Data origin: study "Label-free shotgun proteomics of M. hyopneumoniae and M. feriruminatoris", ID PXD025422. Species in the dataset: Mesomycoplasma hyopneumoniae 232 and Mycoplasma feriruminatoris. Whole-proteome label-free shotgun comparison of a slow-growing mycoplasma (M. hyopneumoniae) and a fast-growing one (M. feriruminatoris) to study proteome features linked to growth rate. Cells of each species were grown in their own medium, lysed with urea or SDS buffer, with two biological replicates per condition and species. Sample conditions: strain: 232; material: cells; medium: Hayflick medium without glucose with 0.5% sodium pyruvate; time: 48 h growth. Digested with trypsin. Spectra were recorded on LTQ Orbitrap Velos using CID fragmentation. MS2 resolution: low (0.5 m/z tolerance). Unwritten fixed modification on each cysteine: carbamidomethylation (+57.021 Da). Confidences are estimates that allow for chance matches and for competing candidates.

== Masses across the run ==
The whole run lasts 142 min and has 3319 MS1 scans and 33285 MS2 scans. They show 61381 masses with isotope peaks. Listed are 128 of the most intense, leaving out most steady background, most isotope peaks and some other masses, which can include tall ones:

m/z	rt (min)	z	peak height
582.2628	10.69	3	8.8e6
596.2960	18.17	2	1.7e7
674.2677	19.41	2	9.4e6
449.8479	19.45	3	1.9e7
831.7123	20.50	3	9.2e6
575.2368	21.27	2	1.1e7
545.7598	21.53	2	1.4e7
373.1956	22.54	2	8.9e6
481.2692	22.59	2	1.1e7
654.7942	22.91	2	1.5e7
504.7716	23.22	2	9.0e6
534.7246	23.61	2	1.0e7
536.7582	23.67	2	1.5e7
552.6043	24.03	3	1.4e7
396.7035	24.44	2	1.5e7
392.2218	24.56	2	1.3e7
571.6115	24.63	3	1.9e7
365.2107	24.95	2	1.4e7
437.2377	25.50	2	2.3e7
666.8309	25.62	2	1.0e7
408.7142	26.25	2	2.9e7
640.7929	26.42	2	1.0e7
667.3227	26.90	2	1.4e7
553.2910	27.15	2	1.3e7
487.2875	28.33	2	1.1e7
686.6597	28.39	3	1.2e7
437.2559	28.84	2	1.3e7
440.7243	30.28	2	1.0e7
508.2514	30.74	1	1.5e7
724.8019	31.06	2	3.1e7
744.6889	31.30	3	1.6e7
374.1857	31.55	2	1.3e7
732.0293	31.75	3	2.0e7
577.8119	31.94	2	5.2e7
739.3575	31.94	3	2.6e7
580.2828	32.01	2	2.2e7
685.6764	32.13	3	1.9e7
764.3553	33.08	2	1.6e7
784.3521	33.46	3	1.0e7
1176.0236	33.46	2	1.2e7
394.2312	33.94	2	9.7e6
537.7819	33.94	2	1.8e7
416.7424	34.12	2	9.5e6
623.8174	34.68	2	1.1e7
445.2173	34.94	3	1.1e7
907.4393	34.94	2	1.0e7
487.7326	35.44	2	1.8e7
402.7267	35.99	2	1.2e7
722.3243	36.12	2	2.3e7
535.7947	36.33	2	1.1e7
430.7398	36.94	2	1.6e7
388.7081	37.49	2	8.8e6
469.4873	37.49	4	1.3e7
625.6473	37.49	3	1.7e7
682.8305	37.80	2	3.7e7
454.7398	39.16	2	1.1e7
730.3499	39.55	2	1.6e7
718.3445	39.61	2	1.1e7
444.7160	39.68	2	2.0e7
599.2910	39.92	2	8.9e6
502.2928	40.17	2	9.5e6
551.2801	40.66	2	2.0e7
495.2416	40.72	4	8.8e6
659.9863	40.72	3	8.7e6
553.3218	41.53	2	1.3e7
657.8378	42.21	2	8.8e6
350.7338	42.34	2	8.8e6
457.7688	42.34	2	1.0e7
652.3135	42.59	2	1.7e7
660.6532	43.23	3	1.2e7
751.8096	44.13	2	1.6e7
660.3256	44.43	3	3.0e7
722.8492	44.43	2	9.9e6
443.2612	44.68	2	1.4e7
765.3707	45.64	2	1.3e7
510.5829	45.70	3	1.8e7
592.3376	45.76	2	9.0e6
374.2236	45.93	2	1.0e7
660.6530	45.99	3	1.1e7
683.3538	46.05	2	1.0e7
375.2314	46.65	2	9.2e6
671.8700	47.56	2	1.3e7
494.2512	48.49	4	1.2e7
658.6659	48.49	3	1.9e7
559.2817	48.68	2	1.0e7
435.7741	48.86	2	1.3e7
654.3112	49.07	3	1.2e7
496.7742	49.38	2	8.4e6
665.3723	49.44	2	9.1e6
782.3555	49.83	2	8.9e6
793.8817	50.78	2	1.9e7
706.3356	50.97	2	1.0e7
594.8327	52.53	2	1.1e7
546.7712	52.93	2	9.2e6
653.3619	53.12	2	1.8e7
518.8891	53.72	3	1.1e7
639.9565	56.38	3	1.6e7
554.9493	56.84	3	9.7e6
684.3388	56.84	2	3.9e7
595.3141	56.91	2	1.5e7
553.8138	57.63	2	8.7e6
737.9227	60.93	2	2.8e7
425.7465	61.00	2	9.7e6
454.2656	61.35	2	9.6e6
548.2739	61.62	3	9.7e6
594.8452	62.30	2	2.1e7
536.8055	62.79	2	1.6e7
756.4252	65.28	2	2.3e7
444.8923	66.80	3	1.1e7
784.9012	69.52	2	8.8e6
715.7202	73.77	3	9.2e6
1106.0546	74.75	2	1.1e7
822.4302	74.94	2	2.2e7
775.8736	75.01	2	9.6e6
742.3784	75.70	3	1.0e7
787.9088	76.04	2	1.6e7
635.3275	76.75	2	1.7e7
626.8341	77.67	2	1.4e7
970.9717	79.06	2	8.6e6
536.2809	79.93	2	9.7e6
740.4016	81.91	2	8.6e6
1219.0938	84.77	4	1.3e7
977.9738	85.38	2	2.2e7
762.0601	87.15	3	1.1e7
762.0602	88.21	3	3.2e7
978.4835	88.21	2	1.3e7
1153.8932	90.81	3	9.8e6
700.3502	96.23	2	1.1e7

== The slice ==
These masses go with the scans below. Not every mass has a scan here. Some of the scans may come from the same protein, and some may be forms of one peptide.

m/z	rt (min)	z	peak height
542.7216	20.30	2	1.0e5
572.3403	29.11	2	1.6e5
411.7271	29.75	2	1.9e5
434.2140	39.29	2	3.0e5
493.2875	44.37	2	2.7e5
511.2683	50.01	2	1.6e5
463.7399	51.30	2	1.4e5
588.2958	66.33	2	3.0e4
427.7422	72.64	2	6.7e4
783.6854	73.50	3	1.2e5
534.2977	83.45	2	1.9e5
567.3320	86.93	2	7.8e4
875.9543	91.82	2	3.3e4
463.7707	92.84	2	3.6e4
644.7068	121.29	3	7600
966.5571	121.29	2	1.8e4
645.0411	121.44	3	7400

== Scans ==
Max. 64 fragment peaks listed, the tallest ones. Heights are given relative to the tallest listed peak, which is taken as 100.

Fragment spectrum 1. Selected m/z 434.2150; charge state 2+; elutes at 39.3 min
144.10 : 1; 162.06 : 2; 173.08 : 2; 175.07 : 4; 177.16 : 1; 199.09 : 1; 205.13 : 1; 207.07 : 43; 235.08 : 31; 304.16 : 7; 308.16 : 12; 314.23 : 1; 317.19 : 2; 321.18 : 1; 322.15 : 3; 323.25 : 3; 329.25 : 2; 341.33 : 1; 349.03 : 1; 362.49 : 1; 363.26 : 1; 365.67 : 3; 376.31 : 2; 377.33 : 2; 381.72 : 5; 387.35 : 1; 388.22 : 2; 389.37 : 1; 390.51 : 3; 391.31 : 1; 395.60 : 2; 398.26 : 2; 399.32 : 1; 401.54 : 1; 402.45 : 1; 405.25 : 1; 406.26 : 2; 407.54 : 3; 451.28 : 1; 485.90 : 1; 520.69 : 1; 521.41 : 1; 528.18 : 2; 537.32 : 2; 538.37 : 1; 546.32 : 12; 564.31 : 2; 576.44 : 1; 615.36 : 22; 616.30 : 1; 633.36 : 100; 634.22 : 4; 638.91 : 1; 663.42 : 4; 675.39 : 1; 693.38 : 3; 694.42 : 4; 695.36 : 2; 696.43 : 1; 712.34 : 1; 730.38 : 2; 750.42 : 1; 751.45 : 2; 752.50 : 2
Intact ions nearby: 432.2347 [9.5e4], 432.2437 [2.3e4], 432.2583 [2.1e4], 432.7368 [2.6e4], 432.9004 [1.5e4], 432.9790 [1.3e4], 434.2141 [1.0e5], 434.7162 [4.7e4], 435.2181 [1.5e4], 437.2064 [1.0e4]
Suggested sequence: SFSEIER
Confidence: firm
Assigned peaks: 175.07: y1 | 207.07: a2 | 235.08: b2 | 308.16: y5-H2O++ | 322.15: b3 | 546.32: y4 | 615.36: y5-H2O | 633.36: y5 | 634.22: y5 M+1 | 693.38: b6

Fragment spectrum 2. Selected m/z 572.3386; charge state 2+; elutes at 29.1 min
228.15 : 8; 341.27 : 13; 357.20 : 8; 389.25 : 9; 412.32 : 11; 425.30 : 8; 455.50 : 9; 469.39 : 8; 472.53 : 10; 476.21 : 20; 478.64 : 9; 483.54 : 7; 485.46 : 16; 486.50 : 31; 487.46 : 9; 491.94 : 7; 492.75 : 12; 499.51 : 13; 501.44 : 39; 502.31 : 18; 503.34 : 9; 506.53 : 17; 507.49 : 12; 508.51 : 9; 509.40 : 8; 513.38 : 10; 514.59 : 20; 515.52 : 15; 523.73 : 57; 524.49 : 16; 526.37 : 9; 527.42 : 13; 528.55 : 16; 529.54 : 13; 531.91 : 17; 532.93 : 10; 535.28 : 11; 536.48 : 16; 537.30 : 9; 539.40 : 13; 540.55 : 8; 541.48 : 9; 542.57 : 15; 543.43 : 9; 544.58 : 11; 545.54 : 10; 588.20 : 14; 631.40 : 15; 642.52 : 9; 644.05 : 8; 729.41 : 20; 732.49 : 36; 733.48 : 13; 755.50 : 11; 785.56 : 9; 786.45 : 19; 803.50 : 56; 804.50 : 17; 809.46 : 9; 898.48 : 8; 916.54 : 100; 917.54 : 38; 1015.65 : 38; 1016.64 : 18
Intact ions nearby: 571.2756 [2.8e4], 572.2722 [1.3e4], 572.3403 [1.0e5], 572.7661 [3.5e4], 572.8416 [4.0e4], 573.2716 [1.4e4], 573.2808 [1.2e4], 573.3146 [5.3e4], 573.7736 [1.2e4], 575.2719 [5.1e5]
Suggested sequence: KVIATELNQK
Confidence: firm
Assigned peaks: 228.15: b2 | 341.27: b3 | 389.25: y3 | 412.32: b4 | 499.51: b9++ or y9-H2O++ | 502.31: y4 | 513.38: b5 | 631.40: y5 | 642.52: b6 | 732.49: y6 | 733.48: y6 M+1 | 755.50: b7 | 786.45: y7-NH3 | 803.50: y7 | 804.50: y7 M+1 | 916.54: y8 | 917.54: y8 M+1 | 1015.65: y9 | 1016.64: y9 M+1

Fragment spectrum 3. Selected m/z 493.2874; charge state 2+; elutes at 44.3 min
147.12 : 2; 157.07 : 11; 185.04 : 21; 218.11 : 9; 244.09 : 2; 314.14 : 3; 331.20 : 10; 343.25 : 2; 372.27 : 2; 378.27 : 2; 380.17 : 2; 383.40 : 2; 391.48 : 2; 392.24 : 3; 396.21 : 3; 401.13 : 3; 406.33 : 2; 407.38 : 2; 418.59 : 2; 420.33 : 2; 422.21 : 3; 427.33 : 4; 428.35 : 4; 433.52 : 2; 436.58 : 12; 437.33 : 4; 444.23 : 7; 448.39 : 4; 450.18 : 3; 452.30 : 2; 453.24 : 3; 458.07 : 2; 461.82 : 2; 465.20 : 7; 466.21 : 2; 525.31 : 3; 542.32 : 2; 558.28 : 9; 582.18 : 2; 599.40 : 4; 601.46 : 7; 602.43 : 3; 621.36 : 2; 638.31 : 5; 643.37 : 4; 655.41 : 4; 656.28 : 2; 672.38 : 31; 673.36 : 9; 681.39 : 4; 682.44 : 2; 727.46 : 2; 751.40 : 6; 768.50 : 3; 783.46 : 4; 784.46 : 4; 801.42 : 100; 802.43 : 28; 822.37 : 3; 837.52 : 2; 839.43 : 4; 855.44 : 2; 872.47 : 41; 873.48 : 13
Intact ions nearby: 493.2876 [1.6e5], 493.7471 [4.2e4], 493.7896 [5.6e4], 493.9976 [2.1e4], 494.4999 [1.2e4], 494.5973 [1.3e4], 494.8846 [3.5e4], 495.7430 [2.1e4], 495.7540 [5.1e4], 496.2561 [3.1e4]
Suggested sequence: IAENNLLAK
Confidence: firm
Assigned peaks: 147.12: y1 | 157.07: a2 | 185.04: b2 | 218.11: y2 | 331.20: y3 | 427.33: y4-NH3 | 436.58: y8++ | 444.23: y4 | 542.32: b5 | 558.28: y5 | 638.31: b6-NH3 | 672.38: y6 | 673.36: y6 M+1 | 751.40: b7-NH3 | 768.50: b7 | 783.46: y7-H2O | 801.42: y7 | 802.43: y7 M+1 | 822.37: b8-NH3 | 839.43: b8 | 855.44: y8-NH3 | 872.47: y8 | 873.48: y8 M+1

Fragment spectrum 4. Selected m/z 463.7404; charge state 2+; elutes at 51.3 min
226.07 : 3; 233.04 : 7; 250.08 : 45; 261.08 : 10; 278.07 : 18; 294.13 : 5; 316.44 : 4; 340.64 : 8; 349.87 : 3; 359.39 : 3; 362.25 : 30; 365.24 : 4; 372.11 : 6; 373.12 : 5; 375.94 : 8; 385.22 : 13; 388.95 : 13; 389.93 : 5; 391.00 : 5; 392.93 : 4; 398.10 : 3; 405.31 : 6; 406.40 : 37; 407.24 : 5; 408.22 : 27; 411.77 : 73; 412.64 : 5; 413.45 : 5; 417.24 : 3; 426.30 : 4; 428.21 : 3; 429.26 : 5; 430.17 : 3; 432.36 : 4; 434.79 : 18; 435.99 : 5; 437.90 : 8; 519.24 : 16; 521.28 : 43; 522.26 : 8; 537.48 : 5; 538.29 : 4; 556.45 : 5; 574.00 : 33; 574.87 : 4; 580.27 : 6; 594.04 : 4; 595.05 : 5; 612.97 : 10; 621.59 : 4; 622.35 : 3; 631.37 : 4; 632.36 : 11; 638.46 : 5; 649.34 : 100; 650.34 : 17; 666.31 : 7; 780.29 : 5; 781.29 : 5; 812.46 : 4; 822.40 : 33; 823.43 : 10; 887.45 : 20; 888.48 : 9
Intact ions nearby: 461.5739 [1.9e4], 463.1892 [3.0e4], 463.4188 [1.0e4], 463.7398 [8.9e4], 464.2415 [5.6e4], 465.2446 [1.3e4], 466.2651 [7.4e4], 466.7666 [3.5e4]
Suggested sequence: NYQIFNK
Confidence: firm
Assigned peaks: 250.08: a2 | 261.08: b2-NH3 or y2 | 278.07: b2 | 408.22: y3 | 519.24: b4 | 521.28: y4 | 522.26: y4 M+1 | 631.37: y5-H2O | 632.36: y5-NH3 | 649.34: y5 | 650.34: y5 M+1 | 666.31: b5 | 780.29: b6 | 812.46: y6

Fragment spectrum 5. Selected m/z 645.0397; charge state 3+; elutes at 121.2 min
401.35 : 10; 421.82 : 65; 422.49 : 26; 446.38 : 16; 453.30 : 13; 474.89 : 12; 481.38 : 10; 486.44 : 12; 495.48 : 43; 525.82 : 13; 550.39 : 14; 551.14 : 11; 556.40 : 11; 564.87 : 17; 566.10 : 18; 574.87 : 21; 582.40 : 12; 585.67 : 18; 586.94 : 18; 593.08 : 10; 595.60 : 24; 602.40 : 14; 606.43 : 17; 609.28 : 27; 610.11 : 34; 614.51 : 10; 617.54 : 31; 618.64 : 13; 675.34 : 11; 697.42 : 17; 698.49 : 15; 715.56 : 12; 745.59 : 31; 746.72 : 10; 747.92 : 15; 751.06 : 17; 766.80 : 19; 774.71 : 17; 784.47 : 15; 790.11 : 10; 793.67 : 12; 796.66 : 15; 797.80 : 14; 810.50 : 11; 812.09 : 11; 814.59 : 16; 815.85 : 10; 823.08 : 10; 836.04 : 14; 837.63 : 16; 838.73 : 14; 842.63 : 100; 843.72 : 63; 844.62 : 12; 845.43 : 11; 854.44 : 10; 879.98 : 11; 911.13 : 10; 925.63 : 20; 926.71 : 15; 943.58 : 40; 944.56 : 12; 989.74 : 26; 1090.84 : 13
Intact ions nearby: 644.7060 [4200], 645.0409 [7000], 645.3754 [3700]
Suggested sequence: SSLINSLVEFPVSIVSLK at M+1
Confidence: firm
Assigned peaks: 401.35: b4 | 421.82: y8++ | 446.38: y4 | 495.48: y9++ | 602.40: b6 | 715.56: b7 | 745.59: y7 | 746.72: y7 M+1 | 766.80: y14++ | 793.67: b15++ | 814.59: b8 | 823.08: y15++ | 842.63: y8 | 843.72: y8 M+1 | 925.63: b9-H2O | 926.71: b9-H2O M+1 | 943.58: b9 | 944.56: b9 M+1 | 989.74: y9

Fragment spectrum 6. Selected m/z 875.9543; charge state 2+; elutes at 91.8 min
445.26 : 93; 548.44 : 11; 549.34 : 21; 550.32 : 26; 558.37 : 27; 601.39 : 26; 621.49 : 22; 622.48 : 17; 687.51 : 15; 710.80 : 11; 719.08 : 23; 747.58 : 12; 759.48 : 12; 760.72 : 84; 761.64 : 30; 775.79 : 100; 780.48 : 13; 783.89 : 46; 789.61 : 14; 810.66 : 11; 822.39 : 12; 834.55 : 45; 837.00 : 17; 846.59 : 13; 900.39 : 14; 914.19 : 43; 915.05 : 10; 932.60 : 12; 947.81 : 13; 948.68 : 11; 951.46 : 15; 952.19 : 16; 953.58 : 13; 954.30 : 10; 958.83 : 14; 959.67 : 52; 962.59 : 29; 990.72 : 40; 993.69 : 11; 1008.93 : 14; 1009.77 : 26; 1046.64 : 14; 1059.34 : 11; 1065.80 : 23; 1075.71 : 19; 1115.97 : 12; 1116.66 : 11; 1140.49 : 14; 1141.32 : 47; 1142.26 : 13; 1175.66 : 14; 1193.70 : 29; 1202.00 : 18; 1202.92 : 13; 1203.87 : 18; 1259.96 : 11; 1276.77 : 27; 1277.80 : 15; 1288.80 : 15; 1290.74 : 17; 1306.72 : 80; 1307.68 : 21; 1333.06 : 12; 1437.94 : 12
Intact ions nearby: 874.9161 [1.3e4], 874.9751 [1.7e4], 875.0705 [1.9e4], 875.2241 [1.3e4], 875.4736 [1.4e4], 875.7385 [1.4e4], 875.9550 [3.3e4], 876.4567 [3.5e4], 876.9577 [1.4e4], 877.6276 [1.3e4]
Suggested sequence: EAIFSQLQFEIPNSK
Confidence: firm
Assigned peaks: 445.26: y4 | 548.44: b5 | 558.37: y5 | 687.51: y6 | 789.61: b7 | 834.55: y7 | 962.59: y8 | 1046.64: b9-H2O | 1075.71: y9 | 1175.66: b10-H2O | 1193.70: b10 | 1203.87: y10 | 1288.80: b11-H2O | 1290.74: y11 | 1306.72: b11 | 1307.68: b11 M+1 | 1437.94: y12

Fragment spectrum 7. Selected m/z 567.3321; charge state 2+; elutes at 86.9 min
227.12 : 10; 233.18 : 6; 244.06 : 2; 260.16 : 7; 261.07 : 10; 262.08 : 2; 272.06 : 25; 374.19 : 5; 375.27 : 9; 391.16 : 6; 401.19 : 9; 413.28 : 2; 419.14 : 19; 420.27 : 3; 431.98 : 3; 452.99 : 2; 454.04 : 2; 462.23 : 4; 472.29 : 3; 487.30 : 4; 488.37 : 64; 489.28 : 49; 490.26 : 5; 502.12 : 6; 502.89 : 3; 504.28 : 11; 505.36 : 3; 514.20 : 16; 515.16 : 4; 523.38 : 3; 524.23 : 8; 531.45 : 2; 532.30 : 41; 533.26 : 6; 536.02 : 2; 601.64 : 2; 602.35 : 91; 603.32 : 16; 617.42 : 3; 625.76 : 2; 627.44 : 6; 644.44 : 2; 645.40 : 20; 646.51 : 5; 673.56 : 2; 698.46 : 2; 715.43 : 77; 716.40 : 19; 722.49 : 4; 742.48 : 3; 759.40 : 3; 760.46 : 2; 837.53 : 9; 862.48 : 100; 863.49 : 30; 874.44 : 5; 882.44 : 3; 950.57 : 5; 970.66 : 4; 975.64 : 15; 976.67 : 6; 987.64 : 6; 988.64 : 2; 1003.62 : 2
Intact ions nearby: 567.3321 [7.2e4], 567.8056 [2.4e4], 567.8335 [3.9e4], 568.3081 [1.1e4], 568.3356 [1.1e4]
Suggested sequence: SAIFLINDLK
Confidence: firm
Assigned peaks: 260.16: y2 | 272.06: b3 | 375.27: y3 | 391.16: a4 | 401.19: b4-H2O | 419.14: b4 | 420.27: b4 M+1 | 472.29: y4-NH3 | 488.37: y8++ | 489.28: y4 | 490.26: y4 M+1 | 504.28: a5 | 514.20: b5-H2O | 515.16: b5-H2O M+1 | 524.23: y9++ | 532.30: b5 | 533.26: b5 M+1 | 602.35: y5 | 603.32: y5 M+1 | 617.42: a6 | 627.44: b6-H2O | 645.40: b6 | 646.51: b6 M+1 | 698.46: y6-NH3 | 715.43: y6 | 716.40: y6 M+1 | 742.48: b7-NH3 | 759.40: b7 | 862.48: y7 | 863.49: y7 M+1 | 874.44: b8 | 975.64: y8 | 976.67: y8 M+1 | 987.64: b9 | 988.64: b9 M+1

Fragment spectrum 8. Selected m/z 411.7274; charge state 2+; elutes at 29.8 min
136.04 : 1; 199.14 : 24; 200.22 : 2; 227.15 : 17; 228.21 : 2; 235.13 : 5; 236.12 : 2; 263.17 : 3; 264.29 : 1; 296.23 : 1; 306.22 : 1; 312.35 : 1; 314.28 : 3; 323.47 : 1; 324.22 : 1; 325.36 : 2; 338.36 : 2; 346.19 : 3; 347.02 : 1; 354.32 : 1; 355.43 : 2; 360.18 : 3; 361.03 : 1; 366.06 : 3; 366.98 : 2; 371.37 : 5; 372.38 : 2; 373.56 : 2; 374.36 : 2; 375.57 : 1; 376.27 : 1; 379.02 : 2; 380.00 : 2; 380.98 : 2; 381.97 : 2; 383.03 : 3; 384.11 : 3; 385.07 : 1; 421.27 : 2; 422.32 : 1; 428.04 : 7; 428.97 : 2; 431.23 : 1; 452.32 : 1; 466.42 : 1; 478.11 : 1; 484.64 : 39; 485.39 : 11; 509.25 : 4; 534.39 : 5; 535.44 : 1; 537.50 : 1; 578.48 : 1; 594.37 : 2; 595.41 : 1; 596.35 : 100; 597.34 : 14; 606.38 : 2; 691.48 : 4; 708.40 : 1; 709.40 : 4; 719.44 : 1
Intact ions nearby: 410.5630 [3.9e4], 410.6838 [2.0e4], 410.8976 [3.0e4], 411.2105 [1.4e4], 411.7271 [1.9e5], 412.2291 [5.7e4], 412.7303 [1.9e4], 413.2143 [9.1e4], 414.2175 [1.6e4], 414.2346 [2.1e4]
Suggested sequence: IISGNYR
Confidence: firm
Assigned peaks: 199.14: a2 | 227.15: b2 | 314.28: b3 | 371.37: b4 | 485.39: b5 | 509.25: y4 | 596.35: y5 | 597.34: y5 M+1 | 691.48: y6-H2O | 709.40: y6

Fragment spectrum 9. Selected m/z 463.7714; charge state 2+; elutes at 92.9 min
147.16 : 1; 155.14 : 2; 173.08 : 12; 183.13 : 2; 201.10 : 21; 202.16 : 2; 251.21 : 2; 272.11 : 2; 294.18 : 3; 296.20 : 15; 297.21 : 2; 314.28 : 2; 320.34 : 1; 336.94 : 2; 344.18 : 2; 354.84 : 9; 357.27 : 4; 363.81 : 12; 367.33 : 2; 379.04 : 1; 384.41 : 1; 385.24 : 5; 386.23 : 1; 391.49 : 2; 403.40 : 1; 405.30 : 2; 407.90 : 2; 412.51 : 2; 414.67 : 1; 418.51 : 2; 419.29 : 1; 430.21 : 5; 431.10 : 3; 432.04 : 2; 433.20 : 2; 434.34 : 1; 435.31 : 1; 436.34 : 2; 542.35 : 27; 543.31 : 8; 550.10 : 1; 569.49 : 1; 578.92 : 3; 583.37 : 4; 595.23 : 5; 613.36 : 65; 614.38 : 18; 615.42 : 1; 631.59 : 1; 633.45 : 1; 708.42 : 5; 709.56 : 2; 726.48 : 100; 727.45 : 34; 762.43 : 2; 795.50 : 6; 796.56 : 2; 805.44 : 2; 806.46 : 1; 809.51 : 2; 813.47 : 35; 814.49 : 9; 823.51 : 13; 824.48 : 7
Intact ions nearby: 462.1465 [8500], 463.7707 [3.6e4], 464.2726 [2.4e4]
Suggested sequence: LSLATFFK
Confidence: firm
Assigned peaks: 173.08: a2 | 201.10: b2 | 294.18: y2 | 296.20: b3-H2O | 314.28: b3 | 354.84: y6-H2O++ | 357.27: a4 | 363.81: y6++ | 367.33: b4-H2O | 385.24: b4 | 386.23: b4 M+1 | 542.35: y4 | 543.31: y4 M+1 | 613.36: y5 | 614.38: y5 M+1 | 708.42: y6-H2O | 709.56: y6-H2O M+1 | 726.48: y6 | 727.45: y6 M+1 | 762.43: b7-H2O | 795.50: y7-H2O | 796.56: y7-H2O M+1 | 813.47: y7 | 814.49: y7 M+1

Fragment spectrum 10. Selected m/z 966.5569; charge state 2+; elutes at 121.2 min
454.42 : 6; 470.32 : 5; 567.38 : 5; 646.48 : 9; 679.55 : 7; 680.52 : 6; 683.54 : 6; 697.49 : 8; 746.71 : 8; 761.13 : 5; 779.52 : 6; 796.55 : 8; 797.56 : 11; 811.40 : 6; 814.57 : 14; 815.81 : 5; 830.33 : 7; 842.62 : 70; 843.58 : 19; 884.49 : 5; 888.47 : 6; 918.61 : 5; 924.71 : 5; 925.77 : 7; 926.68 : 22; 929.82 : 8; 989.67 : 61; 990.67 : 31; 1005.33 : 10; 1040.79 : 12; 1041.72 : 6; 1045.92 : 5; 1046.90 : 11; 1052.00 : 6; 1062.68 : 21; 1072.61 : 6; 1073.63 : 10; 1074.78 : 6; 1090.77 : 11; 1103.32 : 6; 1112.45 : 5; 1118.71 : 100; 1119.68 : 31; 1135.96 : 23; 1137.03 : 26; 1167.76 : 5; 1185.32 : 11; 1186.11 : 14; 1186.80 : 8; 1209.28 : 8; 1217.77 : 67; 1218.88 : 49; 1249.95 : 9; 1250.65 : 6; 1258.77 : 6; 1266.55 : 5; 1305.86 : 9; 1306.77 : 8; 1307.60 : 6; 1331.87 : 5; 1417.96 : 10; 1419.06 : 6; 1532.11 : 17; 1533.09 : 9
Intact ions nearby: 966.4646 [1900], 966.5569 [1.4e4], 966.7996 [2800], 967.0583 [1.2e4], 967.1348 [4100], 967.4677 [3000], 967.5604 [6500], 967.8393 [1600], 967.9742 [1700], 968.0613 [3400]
Suggested sequence: SSLINSLVEFPVSIVSLK
Confidence: good
Assigned peaks: 646.48: y6 | 697.49: b7-H2O | 796.55: b8-H2O | 797.56: b8-NH3 | 814.57: b8 | 842.62: y8 | 843.58: y8 M+1 | 989.67: y9 | 990.67: y9 M+1 | 1062.68: a10 | 1072.61: b10-H2O | 1073.63: b10-NH3 | 1074.78: b10-NH3 M+1 | 1090.77: b10 | 1118.71: y10 | 1119.68: y10 M+1 | 1217.77: y11 | 1218.88: y11 M+1 | 1258.77: a12 | 1417.96: y13 | 1419.06: y13 M+1 | 1532.11: y14 | 1533.09: y14 M+1

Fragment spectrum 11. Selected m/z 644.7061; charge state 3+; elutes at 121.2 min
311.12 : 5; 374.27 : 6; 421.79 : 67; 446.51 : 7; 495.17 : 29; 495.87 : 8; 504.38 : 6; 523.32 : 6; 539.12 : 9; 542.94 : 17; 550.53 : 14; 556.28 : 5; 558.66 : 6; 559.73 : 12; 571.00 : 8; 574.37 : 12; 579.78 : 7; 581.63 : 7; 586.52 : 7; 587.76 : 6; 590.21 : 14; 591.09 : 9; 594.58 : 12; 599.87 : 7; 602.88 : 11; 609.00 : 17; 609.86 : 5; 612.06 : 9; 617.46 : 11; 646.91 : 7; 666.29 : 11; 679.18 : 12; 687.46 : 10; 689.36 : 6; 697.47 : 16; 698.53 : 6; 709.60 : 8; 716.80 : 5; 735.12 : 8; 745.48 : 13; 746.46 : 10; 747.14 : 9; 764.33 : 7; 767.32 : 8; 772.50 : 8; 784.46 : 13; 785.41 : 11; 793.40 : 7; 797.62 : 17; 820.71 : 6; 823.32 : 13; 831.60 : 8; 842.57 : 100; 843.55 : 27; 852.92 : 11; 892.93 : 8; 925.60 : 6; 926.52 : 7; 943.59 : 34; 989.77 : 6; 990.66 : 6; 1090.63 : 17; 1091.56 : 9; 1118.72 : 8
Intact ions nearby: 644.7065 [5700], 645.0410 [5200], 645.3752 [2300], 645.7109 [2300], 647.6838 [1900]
Same neutral mass as scan 10, at another charge and at about the same time. The peaks in common include that scan's b10, y8, y9 and y10.
Suggested sequence: SSLINSLVEFPVSIVSLK
Confidence: firm
Assigned peaks: 421.79: y8++ | 559.73: y10++ | 574.37: a6 | 594.58: b11++ | 666.29: y12++ | 687.46: b13++ or a7 | 697.47: b7-H2O | 698.53: b7-H2O M+1 | 709.60: y13++ | 735.12: b14-H2O++ | 745.48: y7 | 784.46: b15-H2O++ | 793.40: b15++ | 823.32: y15++ | 842.57: y8 | 843.55: y8 M+1 | 925.60: b9-H2O | 926.52: b9-NH3 | 943.59: b9 | 989.77: y9 | 1090.63: b10 | 1091.56: b10 M+1 | 1118.72: y10

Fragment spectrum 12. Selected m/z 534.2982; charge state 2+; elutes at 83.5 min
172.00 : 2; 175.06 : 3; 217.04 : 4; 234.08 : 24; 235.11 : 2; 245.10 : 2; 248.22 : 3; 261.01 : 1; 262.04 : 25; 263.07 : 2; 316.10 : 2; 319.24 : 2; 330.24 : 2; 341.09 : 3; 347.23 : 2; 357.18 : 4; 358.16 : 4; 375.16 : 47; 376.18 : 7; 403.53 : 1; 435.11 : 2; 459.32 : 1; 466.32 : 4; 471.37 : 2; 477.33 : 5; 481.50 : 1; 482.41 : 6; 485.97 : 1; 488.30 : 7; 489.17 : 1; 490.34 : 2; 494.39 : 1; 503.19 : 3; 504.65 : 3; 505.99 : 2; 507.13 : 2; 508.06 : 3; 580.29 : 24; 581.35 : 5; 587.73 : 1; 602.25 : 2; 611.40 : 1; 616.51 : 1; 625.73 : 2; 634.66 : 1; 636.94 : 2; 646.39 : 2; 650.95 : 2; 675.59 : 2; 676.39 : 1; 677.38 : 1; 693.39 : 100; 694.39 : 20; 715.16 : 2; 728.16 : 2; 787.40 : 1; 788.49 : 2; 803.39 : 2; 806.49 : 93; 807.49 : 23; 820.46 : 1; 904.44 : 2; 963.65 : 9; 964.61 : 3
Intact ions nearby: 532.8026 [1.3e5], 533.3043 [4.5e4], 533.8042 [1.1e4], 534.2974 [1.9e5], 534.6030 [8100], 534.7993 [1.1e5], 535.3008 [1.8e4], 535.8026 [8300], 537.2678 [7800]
Suggested sequence: NFILNFATK
Confidence: firm
Assigned peaks: 234.08: a2 | 245.10: b2-NH3 | 248.22: y2 | 262.04: b2 | 357.18: b3-H2O | 375.16: b3 | 376.18: b3 M+1 | 466.32: y4 | 471.37: b4-NH3 | 477.33: y8++ | 488.30: b4 | 489.17: b4 M+1 | 580.29: y5 | 581.35: y5 M+1 | 602.25: b5 | 693.39: y6 | 694.39: y6 M+1 | 803.39: b7-NH3 | 806.49: y7 | 807.49: y7 M+1

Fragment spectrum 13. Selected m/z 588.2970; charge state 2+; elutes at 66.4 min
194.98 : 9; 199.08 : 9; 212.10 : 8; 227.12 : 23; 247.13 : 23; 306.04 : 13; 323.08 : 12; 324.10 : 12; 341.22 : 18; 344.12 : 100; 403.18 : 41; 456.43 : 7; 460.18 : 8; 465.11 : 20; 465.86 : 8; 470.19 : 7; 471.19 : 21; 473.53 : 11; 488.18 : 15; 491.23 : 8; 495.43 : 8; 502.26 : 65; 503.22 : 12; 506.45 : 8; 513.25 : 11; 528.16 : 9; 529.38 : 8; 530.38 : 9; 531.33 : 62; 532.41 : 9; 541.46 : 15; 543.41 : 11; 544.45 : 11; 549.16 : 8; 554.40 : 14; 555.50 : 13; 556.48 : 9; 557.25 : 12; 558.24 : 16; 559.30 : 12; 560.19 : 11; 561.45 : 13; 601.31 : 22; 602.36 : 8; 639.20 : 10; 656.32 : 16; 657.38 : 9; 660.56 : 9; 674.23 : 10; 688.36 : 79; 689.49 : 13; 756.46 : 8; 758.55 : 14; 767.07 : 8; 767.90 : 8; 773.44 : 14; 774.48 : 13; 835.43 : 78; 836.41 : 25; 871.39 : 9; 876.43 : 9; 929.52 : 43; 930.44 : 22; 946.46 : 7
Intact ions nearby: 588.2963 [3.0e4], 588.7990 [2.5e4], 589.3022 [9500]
Suggested sequence: NPEFSVVRPM
Confidence: firm
Assigned peaks: 194.98: b2-NH3 | 212.10: b2 | 247.13: y2 | 323.08: b3-H2O | 324.10: b3-NH3 | 341.22: b3 | 403.18: y3 | 460.18: a4 | 470.19: b4-H2O | 471.19: b4-NH3 | 488.18: b4 | 502.26: y4 | 503.22: y4 M+1 | 531.33: y9++ | 557.25: b5-H2O | 558.24: b5-NH3 | 601.31: y5 | 602.36: y5 M+1 | 656.32: b6-H2O | 657.38: b6-H2O M+1 | 674.23: b6 | 688.36: y6 | 689.49: y6 M+1 | 773.44: b7 | 835.43: y7 | 836.41: y7 M+1 | 929.52: b8 | 930.44: b8 M+1 | 946.46: y8-H2O

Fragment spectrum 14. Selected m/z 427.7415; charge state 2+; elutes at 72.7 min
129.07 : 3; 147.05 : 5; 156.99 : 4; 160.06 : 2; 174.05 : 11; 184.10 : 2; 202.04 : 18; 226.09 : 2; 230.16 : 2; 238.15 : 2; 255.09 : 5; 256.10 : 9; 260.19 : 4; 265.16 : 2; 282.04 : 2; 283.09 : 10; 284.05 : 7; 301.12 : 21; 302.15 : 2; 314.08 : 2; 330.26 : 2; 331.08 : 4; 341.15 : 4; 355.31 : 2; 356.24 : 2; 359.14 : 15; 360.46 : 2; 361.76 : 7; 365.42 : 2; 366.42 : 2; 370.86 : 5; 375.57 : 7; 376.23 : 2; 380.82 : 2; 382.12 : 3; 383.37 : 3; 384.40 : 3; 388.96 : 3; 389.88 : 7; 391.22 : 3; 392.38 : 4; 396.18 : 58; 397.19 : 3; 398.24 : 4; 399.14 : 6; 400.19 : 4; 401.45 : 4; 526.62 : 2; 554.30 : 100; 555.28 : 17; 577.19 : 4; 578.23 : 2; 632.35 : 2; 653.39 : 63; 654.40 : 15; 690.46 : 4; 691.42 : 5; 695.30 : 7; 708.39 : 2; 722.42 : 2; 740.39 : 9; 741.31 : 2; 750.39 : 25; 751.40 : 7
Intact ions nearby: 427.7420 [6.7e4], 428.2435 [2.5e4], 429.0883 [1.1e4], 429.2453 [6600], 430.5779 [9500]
Suggested sequence: NSVFFLK
Confidence: firm
Assigned peaks: 129.07: y1-H2O | 147.05: y1 | 174.05: a2 | 202.04: b2 | 260.19: y2 | 283.09: b3-H2O | 301.12: b3 | 554.30: y4 | 555.28: y4 M+1 | 577.19: b5-H2O | 653.39: y5 | 654.40: y5 M+1 | 740.39: y6 | 741.31: y6 M+1

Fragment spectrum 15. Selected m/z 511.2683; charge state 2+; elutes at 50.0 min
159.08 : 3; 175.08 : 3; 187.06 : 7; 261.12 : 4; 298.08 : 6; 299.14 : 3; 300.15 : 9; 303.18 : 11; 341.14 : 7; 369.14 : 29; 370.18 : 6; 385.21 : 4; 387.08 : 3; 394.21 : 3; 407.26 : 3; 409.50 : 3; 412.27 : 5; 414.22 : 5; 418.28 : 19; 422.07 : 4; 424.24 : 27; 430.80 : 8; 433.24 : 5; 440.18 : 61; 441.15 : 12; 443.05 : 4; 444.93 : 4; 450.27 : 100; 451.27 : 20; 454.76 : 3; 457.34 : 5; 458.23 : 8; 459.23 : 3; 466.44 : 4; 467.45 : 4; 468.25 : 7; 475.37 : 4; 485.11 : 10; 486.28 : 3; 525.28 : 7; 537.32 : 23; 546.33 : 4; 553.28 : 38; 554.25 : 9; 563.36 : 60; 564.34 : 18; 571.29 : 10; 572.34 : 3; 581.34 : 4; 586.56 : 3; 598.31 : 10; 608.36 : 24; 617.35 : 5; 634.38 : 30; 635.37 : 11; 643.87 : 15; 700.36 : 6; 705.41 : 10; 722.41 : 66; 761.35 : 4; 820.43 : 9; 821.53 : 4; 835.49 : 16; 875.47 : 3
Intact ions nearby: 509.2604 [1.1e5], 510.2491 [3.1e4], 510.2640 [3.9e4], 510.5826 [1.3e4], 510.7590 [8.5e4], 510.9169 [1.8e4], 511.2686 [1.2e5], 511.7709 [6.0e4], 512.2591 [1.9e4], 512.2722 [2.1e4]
Suggested sequence: DAINAIYNK
Confidence: firm
Assigned peaks: 159.08: a2 | 187.06: b2 | 261.12: y2 | 300.15: b3 | 407.26: y3-NH3 | 414.22: b4 | 418.28: y7++ | 424.24: y3 | 468.25: b5-NH3 | 485.11: b5 | 486.28: b5 M+1 | 537.32: y4 | 581.34: b6-NH3 | 598.31: b6 | 608.36: y5 | 705.41: y6-NH3 | 722.41: y6 | 761.35: b7 | 835.49: y7 | 875.47: b8

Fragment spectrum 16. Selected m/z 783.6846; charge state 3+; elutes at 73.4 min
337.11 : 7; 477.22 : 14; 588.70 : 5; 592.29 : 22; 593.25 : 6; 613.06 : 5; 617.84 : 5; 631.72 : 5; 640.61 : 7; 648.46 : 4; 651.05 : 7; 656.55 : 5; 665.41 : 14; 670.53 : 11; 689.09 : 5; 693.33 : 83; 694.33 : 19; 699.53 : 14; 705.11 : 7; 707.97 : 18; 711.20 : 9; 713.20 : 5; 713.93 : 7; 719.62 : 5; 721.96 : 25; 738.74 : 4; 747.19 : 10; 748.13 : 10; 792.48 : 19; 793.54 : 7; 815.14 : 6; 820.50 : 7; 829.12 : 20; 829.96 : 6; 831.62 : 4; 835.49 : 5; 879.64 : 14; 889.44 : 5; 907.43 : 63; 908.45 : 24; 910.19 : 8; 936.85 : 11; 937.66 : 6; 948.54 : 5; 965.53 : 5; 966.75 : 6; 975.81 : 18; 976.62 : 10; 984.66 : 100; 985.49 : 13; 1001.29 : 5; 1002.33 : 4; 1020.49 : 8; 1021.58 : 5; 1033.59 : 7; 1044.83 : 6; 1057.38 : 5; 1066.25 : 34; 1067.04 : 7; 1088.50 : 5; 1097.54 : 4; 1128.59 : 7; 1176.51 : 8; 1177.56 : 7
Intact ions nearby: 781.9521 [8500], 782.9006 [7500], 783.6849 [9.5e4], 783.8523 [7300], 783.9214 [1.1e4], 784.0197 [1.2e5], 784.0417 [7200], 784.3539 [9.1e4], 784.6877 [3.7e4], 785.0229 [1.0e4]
Suggested sequence: FAYPSDHFYSNLDVTDQSSR
Confidence: firm
Assigned peaks: 477.22: y4 | 592.29: y5 | 593.25: y5 M+1 | 665.41: b11++ | 693.33: y6 | 694.33: y6 M+1 | 711.20: y18+++ | 721.96: b12++ | 792.48: y7 | 793.54: y7 M+1 | 829.12: b14++ | 879.64: b15++ | 889.44: y8-H2O | 907.43: y8 | 908.45: y8 M+1 | 936.85: b16++ | 965.53: b8 | 984.66: y17++ | 1020.49: y9 | 1021.58: y9 M+1 | 1066.25: y18++ | 1128.59: b9

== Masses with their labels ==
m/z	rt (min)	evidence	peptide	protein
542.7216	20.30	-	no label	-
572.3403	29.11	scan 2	KVIATELNQK	mhp228
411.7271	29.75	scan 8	IISGNYR	mhp228
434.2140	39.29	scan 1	SFSEIER	mhp246
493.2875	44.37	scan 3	IAENNLLAK	mhp228
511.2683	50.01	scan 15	DAINAIYNK	era
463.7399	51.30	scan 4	NYQIFNK	mhp228
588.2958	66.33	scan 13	NPEFSVVRPM	mhp228
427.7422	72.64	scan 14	NSVFFLK	mhp228
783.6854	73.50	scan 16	FAYPSDHFYSNLDVTDQSSR	era
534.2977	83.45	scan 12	NFILNFATK	mhp246
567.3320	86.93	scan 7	SAIFLINDLK	mhp228
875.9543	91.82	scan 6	EAIFSQLQFEIPNSK	mhp228
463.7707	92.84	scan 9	LSLATFFK	mhp246
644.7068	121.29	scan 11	SSLINSLVEFPVSIVSLK	era
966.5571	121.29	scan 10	SSLINSLVEFPVSIVSLK	era
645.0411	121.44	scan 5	SSLINSLVEFPVSIVSLK at M+1	era

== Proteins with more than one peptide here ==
- Scans 1, 9 and 12: 3 peptides of Uncharacterized protein mhp246 (mhp246, P0C0K2, Mesomycoplasma hyopneumoniae). These scans cover residues 4-12, 238-245 and 475-481 of its 484 residues.
- Scans 2, 3, 4, 6, 7, 8, 13 and 14: 8 peptides of 16S rRNA (Guanine(966)-N(2))-methyltransferase RsmD (mhp228, Q601H4, Mesomycoplasma hyopneumoniae). These scans cover residues 4-10, 16-25, 31-45, 67-76, 92-108, 134-142 and 172-178 of its 186 residues.
- Scans 5, 10, 11, 15 and 16: 3 peptides of GTPase Era (era, Q601H6, Mesomycoplasma hyopneumoniae). These scans cover residues 20-37, 43-51 and 168-187 of its 293 residues.